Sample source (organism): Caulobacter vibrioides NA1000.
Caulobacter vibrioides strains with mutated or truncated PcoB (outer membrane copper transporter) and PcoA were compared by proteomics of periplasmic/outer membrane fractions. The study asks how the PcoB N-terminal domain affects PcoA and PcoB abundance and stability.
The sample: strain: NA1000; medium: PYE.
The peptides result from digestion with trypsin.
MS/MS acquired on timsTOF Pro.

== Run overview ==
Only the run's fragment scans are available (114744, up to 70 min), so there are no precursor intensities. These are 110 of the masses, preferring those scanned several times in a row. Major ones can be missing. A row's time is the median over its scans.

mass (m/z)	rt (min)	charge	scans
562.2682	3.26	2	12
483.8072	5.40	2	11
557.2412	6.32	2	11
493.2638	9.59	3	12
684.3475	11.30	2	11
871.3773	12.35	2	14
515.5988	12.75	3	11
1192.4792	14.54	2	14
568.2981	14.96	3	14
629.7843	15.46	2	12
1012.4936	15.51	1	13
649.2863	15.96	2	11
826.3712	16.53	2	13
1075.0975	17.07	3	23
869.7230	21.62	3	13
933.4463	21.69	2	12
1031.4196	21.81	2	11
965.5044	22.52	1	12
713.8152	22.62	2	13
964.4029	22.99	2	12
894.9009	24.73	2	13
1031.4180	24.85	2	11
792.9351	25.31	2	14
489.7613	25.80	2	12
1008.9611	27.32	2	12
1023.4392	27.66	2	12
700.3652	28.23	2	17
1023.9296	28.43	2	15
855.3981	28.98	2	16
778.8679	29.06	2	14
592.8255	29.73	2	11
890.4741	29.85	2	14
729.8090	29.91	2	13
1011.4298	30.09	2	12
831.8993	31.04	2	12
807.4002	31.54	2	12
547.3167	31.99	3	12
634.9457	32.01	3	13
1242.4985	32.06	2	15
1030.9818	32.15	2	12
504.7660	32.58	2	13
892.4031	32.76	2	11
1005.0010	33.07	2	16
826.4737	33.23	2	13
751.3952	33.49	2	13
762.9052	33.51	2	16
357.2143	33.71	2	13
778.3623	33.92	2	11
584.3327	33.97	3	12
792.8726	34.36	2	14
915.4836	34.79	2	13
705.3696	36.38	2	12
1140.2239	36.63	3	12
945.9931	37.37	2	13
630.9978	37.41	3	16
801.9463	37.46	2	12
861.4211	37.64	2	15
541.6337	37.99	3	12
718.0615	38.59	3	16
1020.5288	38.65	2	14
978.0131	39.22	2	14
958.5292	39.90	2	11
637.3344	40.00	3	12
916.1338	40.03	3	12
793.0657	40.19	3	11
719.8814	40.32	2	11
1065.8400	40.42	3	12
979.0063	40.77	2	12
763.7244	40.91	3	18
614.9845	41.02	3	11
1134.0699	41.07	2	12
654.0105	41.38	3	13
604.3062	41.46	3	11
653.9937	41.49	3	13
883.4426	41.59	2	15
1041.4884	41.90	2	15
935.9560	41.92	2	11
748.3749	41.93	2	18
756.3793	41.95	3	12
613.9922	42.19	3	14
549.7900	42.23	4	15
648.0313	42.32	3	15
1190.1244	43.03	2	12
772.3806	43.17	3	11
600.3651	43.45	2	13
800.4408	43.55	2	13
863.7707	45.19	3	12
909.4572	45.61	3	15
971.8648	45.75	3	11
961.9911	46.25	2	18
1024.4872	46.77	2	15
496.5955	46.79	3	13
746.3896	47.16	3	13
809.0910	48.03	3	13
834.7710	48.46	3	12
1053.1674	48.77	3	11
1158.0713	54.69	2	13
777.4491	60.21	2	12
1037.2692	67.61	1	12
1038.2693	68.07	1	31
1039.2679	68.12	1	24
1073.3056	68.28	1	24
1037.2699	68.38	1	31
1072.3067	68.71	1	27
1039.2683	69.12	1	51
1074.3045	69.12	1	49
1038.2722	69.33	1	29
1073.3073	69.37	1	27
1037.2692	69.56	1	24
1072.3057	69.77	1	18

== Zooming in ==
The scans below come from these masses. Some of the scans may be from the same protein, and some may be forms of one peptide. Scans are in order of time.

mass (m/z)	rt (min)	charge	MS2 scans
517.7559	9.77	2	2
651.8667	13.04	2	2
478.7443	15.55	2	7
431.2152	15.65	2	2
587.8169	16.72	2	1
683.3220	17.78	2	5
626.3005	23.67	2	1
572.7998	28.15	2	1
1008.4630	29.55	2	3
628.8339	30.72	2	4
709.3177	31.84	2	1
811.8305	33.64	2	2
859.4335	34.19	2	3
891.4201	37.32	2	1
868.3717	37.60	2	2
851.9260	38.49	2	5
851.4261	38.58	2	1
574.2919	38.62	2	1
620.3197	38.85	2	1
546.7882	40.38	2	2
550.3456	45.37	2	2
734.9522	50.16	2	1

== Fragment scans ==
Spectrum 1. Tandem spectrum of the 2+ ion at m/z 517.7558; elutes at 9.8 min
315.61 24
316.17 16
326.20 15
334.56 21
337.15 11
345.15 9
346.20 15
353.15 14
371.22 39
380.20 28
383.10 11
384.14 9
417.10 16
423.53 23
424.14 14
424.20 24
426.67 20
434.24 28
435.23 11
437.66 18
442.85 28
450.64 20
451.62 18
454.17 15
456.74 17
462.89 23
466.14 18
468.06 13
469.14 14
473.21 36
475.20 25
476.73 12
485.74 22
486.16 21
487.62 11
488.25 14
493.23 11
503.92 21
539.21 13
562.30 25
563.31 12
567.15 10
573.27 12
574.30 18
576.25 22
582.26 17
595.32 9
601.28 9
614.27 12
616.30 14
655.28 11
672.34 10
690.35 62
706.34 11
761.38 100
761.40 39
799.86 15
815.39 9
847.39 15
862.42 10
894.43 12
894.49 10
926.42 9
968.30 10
Peak labels: y4 434.24; y5 562.30; y6 690.35; y7 761.40; b4 345.15; b5 473.21; b6 601.28; y6-H2O 672.34; b7-NH3 655.28
First choice: AAMAQQATSR [good]

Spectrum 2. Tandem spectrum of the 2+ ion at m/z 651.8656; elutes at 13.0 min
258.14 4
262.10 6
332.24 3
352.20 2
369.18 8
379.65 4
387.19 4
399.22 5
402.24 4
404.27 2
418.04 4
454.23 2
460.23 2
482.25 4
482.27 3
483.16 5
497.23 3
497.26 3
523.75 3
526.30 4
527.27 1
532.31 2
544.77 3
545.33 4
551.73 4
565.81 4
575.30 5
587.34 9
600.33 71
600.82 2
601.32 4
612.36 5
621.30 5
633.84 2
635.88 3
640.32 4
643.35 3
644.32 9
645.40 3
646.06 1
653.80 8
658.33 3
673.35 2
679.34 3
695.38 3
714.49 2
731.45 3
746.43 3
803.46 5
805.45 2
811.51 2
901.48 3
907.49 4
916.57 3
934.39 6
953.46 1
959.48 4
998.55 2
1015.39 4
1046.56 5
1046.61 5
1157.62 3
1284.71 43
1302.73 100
Peak labels: y5 532.31; y6 645.40; y7 746.43; y8 803.46; y8²⁺ 402.24; y11²⁺ 587.34; b2 258.14; b3 387.19; b6 658.33; b3-H2O 369.18; b4-H2O 482.25; b6-H2O 640.32; prec-NH3²⁺ 643.35; prec 1302.73
First choice: EKELGTLEAGKK [good]

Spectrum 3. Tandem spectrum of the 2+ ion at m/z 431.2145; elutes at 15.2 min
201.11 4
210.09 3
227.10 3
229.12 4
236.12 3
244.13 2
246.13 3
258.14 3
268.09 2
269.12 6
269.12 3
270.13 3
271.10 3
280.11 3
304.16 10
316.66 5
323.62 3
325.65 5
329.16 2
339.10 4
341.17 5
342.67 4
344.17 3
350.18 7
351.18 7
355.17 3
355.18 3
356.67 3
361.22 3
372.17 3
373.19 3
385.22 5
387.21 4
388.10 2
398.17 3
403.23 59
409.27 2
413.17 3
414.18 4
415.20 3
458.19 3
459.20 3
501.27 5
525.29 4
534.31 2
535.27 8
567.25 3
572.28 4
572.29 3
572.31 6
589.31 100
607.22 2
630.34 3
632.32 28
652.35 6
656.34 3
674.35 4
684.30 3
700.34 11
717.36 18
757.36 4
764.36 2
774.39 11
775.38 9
Peak labels: y2 304.16; y3 403.23; y4 589.31; y5 717.36; y6 774.39; b4 459.20; y3-H2O 385.22; y4-NH3 572.28; y5-NH3 700.34; y5-H2O²⁺ 350.18; y6-NH3 757.36
First choice: SGQWVER [firm]

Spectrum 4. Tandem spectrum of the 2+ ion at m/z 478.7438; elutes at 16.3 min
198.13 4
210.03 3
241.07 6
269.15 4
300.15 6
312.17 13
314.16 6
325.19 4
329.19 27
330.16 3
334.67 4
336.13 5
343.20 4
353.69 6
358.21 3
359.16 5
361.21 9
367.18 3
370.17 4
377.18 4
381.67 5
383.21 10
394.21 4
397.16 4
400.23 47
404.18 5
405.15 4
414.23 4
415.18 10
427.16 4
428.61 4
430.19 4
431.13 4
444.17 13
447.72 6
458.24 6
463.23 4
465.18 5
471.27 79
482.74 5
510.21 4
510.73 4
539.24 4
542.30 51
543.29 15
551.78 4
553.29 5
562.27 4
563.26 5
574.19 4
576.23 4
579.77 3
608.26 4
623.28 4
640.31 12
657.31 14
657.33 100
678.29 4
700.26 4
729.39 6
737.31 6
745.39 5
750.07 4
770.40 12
Peak labels: y3 329.19; y4 400.23; y5 471.27; y6 542.30; y7 657.33; y8 770.40; b3 300.15; b4 415.18; y3-NH3 312.17; y4-NH3 383.21; y7-NH3 640.31; b6-H2O 539.24
First choice: ADLDAAAPGR [firm]

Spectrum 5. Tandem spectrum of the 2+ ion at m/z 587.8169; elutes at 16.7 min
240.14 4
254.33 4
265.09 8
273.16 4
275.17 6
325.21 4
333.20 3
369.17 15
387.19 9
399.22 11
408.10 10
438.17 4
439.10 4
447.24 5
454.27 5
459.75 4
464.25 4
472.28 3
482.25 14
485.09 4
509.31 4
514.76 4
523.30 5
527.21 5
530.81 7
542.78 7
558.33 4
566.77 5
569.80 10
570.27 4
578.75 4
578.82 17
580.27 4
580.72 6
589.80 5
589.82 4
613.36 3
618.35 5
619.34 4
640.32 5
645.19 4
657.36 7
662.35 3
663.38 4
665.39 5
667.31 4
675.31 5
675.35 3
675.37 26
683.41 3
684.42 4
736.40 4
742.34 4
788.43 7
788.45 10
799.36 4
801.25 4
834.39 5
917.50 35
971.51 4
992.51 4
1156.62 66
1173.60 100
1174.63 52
Against scan 2, the neutral mass is about 128.10 Da lighter. Shared peaks include that scan's b3. Shifted by that mass, divided by the ion's charge: scan 2's y8 to 675.37 (y7 here), y11²⁺ to 523.30 (y10²⁺ here).
Peak labels: y6 618.35; y7 675.37; y8 788.45; y9 917.50; y10²⁺ 523.30; b3 387.19; b9 971.51; b10²⁺ 514.76; y7-H2O 657.36; b2-H2O 240.14; b3-H2O 369.17; b6-H2O 640.32; prec-H2O²⁺ 578.82; prec 1174.63
First choice: EKELGTLEAGK [firm]

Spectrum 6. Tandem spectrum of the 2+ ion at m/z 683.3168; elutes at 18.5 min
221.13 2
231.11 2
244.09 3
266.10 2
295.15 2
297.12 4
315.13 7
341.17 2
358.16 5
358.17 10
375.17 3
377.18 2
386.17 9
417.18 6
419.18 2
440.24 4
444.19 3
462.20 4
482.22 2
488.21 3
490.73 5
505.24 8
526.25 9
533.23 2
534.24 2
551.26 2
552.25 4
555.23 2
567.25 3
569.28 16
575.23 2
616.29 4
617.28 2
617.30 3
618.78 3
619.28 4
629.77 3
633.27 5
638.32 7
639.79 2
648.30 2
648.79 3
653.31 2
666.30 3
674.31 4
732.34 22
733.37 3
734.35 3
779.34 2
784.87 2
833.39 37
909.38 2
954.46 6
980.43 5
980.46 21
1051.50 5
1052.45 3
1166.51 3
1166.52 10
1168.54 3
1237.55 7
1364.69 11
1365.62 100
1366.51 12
Peak labels: y3 440.24; y4 569.28; y5 732.34; y6 833.39; y7 980.46; y7²⁺ 490.73; y8 1051.50; y8²⁺ 526.25; y9 1166.52; y10 1237.55; y10²⁺ 619.28; b4 315.13; b5 386.17; b6 533.23; y2-NH3 295.15; y4-H2O 551.26; y4-NH3 552.25; y7-NH3²⁺ 482.22; b4-H2O 297.12; b8-H2O 779.34; a5 358.17; a6 505.24; prec-H2O²⁺ 674.31; prec 1365.62; int GAD 244.09
First choice: AGADAFTYEQHR [good]

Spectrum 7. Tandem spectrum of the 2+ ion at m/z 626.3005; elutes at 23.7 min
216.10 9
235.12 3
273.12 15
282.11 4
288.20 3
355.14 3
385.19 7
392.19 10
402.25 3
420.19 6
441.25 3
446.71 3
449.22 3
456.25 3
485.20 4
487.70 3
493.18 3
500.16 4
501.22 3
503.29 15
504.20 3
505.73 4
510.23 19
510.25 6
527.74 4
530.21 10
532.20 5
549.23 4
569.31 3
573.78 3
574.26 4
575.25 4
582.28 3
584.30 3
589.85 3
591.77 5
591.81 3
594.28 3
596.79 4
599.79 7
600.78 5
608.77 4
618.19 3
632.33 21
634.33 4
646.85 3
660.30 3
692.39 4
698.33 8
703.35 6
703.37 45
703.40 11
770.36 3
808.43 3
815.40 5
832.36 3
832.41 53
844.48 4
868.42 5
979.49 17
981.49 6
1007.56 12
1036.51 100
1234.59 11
Peak labels: y2 288.20; y3 402.25; y4 503.29; y5 632.33; y6 703.37; y7 832.41; y8 979.49; y9 1036.51; b2 216.10; b3 273.12; b4 420.19; b5 549.23; y7-NH3 815.40; y9-NH3²⁺ 510.25; y10-H2O²⁺ 573.78; y10-NH3²⁺ 574.26; b5-NH3 532.20; b8-H2O 832.36; a4 392.19
First choice: SQGFEAETNLR [firm]

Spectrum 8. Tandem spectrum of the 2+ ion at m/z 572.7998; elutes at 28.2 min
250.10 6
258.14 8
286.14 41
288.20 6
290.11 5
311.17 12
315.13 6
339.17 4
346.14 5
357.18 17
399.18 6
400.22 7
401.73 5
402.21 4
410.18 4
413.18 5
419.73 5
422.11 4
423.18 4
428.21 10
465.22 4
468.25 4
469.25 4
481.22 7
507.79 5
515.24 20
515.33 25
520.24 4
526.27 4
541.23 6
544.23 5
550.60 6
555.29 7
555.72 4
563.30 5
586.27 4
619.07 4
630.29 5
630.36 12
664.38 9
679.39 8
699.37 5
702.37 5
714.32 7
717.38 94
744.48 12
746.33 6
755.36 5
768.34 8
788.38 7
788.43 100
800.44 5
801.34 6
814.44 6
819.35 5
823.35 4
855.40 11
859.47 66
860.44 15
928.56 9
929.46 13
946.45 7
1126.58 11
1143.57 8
Peak labels: y4 515.33; y5 630.36; y6 717.38; y7 788.43; y8 859.47; b3 286.14; b4 357.18; b5 428.21; b6 515.24; y6-H2O 699.37; b4-H2O 339.17; a3 258.14; a5 400.22
First choice: DGLAASDIQVR [firm]

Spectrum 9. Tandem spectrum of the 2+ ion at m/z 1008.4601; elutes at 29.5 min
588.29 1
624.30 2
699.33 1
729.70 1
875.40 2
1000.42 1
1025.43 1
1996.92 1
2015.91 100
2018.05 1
Peak labels: y6 624.30; b7 699.33; prec 2015.91
First choice: APTETAQGSGELSYGSFDAK [tentative]

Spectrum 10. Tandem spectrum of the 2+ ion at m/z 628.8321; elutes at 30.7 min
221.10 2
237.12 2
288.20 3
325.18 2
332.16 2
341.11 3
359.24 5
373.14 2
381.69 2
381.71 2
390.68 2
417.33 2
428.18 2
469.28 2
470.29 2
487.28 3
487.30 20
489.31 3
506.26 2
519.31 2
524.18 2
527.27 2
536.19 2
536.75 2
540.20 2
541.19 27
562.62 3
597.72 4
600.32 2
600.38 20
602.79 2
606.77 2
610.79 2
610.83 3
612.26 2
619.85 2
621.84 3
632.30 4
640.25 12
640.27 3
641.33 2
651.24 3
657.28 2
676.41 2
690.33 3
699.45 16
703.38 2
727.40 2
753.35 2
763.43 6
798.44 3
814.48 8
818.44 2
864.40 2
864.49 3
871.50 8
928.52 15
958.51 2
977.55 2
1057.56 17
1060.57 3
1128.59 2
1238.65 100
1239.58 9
Peak labels: y2 288.20; y3 359.24; y4 487.30; y5 600.38; y6 699.45; y7 814.48; y8 871.50; y9 928.52; y10 1057.56; y11 1128.59; b7 657.28; b6-H2O 540.20; b6-NH3 541.19; b7-NH3 640.25; b8-NH3 753.35
First choice: QAEGGDVIQALR [firm]

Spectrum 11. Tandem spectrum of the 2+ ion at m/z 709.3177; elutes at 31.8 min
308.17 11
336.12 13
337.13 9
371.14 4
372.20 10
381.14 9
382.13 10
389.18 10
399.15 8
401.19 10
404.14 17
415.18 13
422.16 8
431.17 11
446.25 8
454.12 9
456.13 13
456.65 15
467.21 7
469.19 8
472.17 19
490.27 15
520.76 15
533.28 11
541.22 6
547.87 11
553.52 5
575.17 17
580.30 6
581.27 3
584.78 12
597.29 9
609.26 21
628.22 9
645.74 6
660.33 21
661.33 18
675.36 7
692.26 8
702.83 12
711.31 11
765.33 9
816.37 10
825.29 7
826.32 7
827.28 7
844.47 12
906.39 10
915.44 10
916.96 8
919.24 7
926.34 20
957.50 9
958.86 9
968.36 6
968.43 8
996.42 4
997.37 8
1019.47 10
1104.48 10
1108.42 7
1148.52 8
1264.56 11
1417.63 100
Peak labels: y6 660.33; y8 906.39; y9 1019.47; y10 1148.52; b4 399.15; b4-H2O 381.14; b6-H2O 609.26; prec 1417.63
First choice: GPDELDMGAEIDR [good]

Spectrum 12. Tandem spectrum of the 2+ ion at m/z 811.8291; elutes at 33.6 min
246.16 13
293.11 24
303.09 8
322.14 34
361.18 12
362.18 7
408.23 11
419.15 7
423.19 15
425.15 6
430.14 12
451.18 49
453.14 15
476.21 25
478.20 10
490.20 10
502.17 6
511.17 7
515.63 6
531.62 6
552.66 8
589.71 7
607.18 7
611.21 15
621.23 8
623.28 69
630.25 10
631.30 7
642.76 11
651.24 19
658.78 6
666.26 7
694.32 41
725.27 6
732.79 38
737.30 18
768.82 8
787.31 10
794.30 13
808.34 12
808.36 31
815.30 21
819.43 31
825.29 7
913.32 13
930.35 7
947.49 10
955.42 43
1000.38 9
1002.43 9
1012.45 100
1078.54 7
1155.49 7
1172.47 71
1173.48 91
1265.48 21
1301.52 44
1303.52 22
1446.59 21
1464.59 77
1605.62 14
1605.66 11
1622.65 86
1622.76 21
Peak labels: y2 246.16; y3 361.18; y4 476.21; y5 623.28; y6 694.32; y7 808.36; y8 955.42; y9 1012.45; y10 1172.47; y11 1301.52; y12 1464.59; y12²⁺ 732.79; b3 322.14; b4 451.18; b5 611.21; b7 815.30; b9 1000.38; y11-NH3²⁺ 642.76; y12-H2O 1446.59; a7 787.31; prec 1622.65; y10 13C 1173.48
First choice: SAYEC[+57.0215]GFNAFDDAR [firm]

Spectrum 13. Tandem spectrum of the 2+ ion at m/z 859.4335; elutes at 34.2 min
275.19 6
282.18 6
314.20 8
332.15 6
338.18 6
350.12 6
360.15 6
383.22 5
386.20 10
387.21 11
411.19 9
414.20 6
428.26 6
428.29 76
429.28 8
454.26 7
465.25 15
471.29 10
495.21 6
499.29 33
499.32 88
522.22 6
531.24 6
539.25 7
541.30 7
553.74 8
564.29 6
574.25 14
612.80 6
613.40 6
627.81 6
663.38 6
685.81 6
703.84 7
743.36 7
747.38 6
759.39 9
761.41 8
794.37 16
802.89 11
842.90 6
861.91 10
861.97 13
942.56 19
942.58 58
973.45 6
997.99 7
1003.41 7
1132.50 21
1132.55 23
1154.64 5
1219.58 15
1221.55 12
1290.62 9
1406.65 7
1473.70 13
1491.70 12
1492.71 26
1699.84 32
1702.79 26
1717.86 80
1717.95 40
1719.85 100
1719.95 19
Peak labels: none made
First choice: not identified

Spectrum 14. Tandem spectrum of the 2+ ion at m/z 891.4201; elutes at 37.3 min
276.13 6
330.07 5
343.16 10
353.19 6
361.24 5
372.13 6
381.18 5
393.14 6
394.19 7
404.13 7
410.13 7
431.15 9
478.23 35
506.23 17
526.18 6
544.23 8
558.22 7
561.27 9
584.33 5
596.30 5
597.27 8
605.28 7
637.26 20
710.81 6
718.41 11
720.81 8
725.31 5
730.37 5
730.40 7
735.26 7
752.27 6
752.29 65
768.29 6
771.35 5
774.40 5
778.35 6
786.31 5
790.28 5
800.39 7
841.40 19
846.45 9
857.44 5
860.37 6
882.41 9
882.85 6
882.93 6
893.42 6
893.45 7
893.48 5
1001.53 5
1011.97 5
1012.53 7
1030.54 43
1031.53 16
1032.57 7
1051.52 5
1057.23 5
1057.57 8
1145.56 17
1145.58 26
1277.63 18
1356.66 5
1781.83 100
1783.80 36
Peak labels: y3 361.24; y6 718.41; y8 846.45; y10 1030.54; y11 1145.56; b3 343.16; b4 506.23; b5 637.26; b6 752.29; y10-H2O 1012.53; b6-NH3 735.26; a4 478.23; prec-H2O²⁺ 882.41; prec 1781.83; int DNY 393.14; int MDPS 431.15
First choice: IDNYMDPSGAEEVLTK [good]

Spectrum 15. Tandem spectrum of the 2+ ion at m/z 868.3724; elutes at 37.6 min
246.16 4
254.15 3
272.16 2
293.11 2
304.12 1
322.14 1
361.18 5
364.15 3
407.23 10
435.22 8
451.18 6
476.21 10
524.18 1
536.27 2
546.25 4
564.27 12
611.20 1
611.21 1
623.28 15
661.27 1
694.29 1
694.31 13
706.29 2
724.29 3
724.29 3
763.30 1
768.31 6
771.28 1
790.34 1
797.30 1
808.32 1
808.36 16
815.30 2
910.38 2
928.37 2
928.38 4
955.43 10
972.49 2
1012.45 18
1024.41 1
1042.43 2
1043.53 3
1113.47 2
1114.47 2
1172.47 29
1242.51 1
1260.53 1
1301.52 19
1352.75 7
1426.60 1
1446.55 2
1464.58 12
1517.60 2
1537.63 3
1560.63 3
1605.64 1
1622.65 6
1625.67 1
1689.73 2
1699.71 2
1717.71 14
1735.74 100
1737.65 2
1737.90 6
Relative to scan 12, this peptide measures about 113.09 Da heavier. The peaks in common include scan 12's y5, y6, y7, y8, y9, y10, y11 and y12. Shifted by that mass: that scan's b3 to 435.22 (b4 here), b4 to 564.27 (b5 here), b5 to 724.29 (b6 here), b7 to 928.38 (b8 here), b9 to 1113.47 (b10 here).
Peak labels: y2 246.16; y3 361.18; y4 476.21; y5 623.28; y6 694.31; y7 808.36; y8 955.43; y9 1012.45; y10 1172.47; y11 1301.52; y12 1464.58; y13²⁺ 768.31; y14 1622.65; b3 272.16; b4 435.22; b5 564.27; b6 724.29; b8 928.38; b9 1042.43; b10 1113.47; b11 1260.53; y12-NH3²⁺ 724.29; y13-H2O 1517.60; y14-NH3 1605.64; b3-H2O 254.15; b5-H2O 546.25; b6-H2O 706.29; b7-H2O 763.30; b8-H2O 910.38; a4 407.23; a5 536.27; prec 1735.74; int YE 293.11; int SAY 322.14; int AYE 364.15; int SAYE 451.18; int AYEC[+57.0215] 524.18; b10 13C 1114.47
First choice: LSAYEC[+57.0215]GFNAFDDAR [firm]

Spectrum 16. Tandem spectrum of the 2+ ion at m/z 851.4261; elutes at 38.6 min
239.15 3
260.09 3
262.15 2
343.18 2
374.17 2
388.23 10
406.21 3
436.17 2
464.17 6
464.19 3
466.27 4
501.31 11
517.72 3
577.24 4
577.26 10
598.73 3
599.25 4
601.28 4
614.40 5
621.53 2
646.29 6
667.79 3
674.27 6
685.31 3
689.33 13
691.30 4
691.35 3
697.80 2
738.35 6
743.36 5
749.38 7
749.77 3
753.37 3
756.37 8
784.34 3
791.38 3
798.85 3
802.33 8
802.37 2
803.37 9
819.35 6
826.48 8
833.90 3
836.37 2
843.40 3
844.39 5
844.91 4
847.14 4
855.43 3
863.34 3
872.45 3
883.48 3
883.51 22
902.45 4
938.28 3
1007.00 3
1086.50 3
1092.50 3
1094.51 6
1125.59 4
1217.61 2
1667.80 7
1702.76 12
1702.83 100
Peak labels: y3 388.23; y4 501.31; y5 614.40; y7 826.48; y8 883.51; y10 1125.59; y14²⁺ 749.38; b5 464.17; b6 577.26; b7 691.30; b8 819.35; b7-NH3 674.27; b8-NH3 802.33; int SGD 260.09
First choice: GFSGDINQGPDLLVNR [firm]

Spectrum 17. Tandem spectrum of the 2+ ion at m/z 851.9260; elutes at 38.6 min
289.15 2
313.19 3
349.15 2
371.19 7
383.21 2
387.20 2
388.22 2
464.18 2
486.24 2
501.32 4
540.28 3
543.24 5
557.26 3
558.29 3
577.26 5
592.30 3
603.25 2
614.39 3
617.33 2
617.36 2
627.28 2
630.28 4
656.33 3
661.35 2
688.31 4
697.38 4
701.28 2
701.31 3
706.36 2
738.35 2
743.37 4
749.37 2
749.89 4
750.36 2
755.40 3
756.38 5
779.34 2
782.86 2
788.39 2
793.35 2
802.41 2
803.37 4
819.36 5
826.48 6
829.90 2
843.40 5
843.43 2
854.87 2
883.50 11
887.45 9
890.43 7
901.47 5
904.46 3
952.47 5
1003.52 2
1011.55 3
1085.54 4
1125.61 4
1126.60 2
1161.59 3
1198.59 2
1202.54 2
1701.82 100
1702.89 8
Against scan 16, the neutral mass is about 1.00 Da heavier. The peaks in common include scan 16's b5, b6, y4, y5, y7 and y8. Shifted by that mass: scan 16's y10 to 1126.60.
Peak labels: y4 501.32; y5 614.39; y7 826.48; y8 883.50; y9 1011.55; y10 1126.60; y13²⁺ 706.36; b4 349.15; b5 464.18; b6 577.26; b12 1202.54; prec-NH3²⁺ 843.40
First choice: GFSGDIN[+0.9840]QGPDLLVNR [tentative]; alternatively GFSGDINQGPDLLVNR isolated at M+1 [tentative]; alternatively GFSGDINQ[+0.9840]GPDLLVNR [speculative]

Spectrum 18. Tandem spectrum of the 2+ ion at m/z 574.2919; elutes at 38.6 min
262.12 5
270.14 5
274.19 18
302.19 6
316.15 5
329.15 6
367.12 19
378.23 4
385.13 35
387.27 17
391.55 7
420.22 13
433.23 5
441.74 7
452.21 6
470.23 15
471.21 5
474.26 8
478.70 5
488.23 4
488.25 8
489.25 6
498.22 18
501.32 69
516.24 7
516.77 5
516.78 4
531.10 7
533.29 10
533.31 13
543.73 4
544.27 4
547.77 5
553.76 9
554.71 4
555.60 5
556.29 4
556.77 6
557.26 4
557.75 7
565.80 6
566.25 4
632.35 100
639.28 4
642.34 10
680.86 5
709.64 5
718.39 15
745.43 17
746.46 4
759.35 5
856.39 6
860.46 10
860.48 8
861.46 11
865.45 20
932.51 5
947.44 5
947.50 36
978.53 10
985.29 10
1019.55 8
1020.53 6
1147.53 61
Peak labels: y2 274.19; y3 387.27; y4 501.32; y5 632.35; y6 745.43; y7 860.46; y8 947.50; y8²⁺ 474.26; b5 516.24; b4-H2O 385.13; b5-H2O 498.22; b8-H2O 856.39; a5 488.23; int SDL 316.15
First choice: EASDLMNLVR [firm]

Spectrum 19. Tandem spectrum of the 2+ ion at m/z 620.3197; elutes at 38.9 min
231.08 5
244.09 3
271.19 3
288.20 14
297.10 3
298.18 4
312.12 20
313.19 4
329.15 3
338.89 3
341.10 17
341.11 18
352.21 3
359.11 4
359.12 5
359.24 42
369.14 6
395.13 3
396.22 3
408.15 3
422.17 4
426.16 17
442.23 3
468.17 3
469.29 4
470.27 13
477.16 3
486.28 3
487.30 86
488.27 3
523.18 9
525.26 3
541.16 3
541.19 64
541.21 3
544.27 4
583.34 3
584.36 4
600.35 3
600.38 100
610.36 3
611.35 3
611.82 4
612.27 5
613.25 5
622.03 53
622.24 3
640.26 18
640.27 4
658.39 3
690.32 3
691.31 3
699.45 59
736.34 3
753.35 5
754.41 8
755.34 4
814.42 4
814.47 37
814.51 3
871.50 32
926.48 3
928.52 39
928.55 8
Compared with scan 10, the neutral mass is about 17.02 Da lighter. Recurring here: that scan's y2, y3, y4, y5, y6, y7, y8 and y9. Moved by the same mass: scan 10's b7 to 640.26.
Peak labels: y2 288.20; y3 359.24; y4 487.30; y5 600.38; y6 699.45; y7 814.47; y8 871.50; y9 928.52; b3 312.12; b4 369.14; b5 426.16; b6 541.19; b7 640.26; b8 753.35; y4-H2O 469.29; y4-NH3 470.27; b5-H2O 408.15; b6-H2O 523.18; int EGG 244.09; int IQA 313.19; int EGGD 359.12
First choice: [-17.0265]-QAEGGDVIQALR [firm]

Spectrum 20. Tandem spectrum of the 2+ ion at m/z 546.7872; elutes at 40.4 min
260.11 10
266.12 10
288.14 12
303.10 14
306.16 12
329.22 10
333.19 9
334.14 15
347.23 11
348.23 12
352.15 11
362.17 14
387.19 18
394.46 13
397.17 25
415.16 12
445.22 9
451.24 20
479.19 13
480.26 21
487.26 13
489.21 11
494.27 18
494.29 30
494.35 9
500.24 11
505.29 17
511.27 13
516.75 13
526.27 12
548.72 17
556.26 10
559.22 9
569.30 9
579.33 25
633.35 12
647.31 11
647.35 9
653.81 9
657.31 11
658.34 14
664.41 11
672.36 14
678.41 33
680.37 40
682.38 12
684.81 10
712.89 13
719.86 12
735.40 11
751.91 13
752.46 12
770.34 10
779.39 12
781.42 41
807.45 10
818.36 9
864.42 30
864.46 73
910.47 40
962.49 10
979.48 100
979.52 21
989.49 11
Peak labels: y2 333.19; y3 480.26; y4 579.33; y5 678.41; y6 807.45; y7 864.46; y8 979.48; b4-H2O 397.17
First choice: IDGEVVFWK [firm]

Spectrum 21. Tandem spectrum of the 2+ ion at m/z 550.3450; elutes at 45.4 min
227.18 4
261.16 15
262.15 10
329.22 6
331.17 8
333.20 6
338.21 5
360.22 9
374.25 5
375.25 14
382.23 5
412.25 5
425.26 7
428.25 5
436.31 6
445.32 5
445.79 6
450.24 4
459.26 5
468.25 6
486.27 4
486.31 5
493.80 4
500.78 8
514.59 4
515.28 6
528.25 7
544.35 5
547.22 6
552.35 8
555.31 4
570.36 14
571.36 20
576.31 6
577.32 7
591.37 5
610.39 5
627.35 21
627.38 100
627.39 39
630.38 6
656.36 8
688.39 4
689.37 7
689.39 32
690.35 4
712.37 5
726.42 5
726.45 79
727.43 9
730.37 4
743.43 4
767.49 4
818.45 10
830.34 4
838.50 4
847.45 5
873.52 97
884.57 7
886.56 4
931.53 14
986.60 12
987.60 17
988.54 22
Peak labels: y4 360.22; y6 570.36; y7 627.38; y8 726.45; y9 873.52; y10 986.60; y10²⁺ 493.80; b3 374.25; b6 627.39; int LF 261.16
First choice: ILFVGPLAAAK [firm]

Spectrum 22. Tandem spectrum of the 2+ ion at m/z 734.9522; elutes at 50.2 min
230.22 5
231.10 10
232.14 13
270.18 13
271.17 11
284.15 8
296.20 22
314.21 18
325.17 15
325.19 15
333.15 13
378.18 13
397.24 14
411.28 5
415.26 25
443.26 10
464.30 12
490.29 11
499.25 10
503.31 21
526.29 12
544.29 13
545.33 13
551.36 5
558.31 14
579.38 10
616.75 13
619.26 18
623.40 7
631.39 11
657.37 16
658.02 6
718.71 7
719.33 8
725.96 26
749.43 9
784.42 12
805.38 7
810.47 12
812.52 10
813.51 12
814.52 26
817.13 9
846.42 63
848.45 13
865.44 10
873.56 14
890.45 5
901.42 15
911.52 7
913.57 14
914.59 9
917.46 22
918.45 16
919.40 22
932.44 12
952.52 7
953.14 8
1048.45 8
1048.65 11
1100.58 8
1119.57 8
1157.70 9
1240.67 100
Peak labels: y5 503.31; y8 812.52; y9 913.57; b3 314.21; b6 657.37; b3-H2O 296.20; prec-H2O²⁺ 725.96
First choice: VITELTPLVVGLSK [good]

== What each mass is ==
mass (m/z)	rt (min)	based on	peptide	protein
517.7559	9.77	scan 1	AAMAQQATSR	Methyl-accepting chemotaxis protein (A0A0H3C5P6)
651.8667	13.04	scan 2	EKELGTLEAGKK	Metal-dependent hydrolase (A0A0H3C7L1)
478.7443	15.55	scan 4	ADLDAAAPGR	Metal-dependent hydrolase (A0A0H3C7L1)
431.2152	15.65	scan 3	SGQWVER	DUF2849 domain-containing protein (A0A0H3C8U1)
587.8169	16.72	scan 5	EKELGTLEAGK	Metal-dependent hydrolase (A0A0H3C7L1)
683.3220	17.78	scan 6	AGADAFTYEQHR	TonB-dependent receptor (A0A0H3C7T0)
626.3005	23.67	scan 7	SQGFEAETNLR	TonB-dependent receptor (A0A0H3C7T0)
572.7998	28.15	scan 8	DGLAASDIQVR	Methyl-accepting chemotaxis protein (A0A0H3C5P6)
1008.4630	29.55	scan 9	APTETAQGSGELSYGSFDAK (uncertain)	TonB-dependent receptor (A0A0H3C7T0), if the peptide is right
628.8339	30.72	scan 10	QAEGGDVIQALR	DUF2849 domain-containing protein (A0A0H3C8U1)
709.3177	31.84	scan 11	GPDELDMGAEIDR	Methyl-accepting chemotaxis protein (A0A0H3C5P6)
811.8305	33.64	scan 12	SAYEC[+57.0215]GFNAFDDAR	nuoA
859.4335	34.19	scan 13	unknown	-
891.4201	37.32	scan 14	IDNYMDPSGAEEVLTK	Metal-dependent hydrolase (A0A0H3C7L1)
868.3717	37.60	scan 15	LSAYEC[+57.0215]GFNAFDDAR	nuoA
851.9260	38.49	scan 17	GFSGDIN[+0.9840]QGPDLLVNR (modification uncertain)	TonB-dependent receptor (A0A0H3C7T0)
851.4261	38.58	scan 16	GFSGDINQGPDLLVNR	TonB-dependent receptor (A0A0H3C7T0)
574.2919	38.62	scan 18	EASDLMNLVR	Methyl-accepting chemotaxis protein (A0A0H3C5P6)
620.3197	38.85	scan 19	[-17.0265]-QAEGGDVIQALR	DUF2849 domain-containing protein (A0A0H3C8U1)
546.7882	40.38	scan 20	IDGEVVFWK	DUF2849 domain-containing protein (A0A0H3C8U1)
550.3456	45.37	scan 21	ILFVGPLAAAK	Metal-dependent hydrolase (A0A0H3C7L1)
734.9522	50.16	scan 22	VITELTPLVVGLSK	Methyl-accepting chemotaxis protein (A0A0H3C5P6)

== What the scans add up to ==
- Scans 1, 8, 11, 18 and 22: 5 peptides of Methyl-accepting chemotaxis protein (CCNA_00538, A0A0H3C5P6). These scans cover residues 69-81, 108-118, 157-170, 395-404 and 576-585 of its 598 residues.
- Scans 2, 4, 5, 14 and 21: 5 peptides of Metal-dependent hydrolase (CCNA_00695, A0A0H3C7L1). These scans cover residues 50-60, 144-153, 266-281 and 497-508 of its 544 residues.
- Scans 3, 10, 19 and 20: 3 peptides of DUF2849 domain-containing protein (CCNA_01176, A0A0H3C8U1). These scans cover residues 10-25 and 90-101 of its 119 residues.
- Scans 6, 7, 16 and 17: 3 peptides of TonB-dependent receptor (CCNA_01585, A0A0H3C7T0). These scans cover residues 104-119, 359-370 and 547-557 of its 693 residues. Scan 9 may belong here too.
- Scans 12 and 15: 2 peptides of NADH-quinone oxidoreductase subunit A (nuoA, A0A0H3C814). These scans cover residues 42-56 of its 125 residues.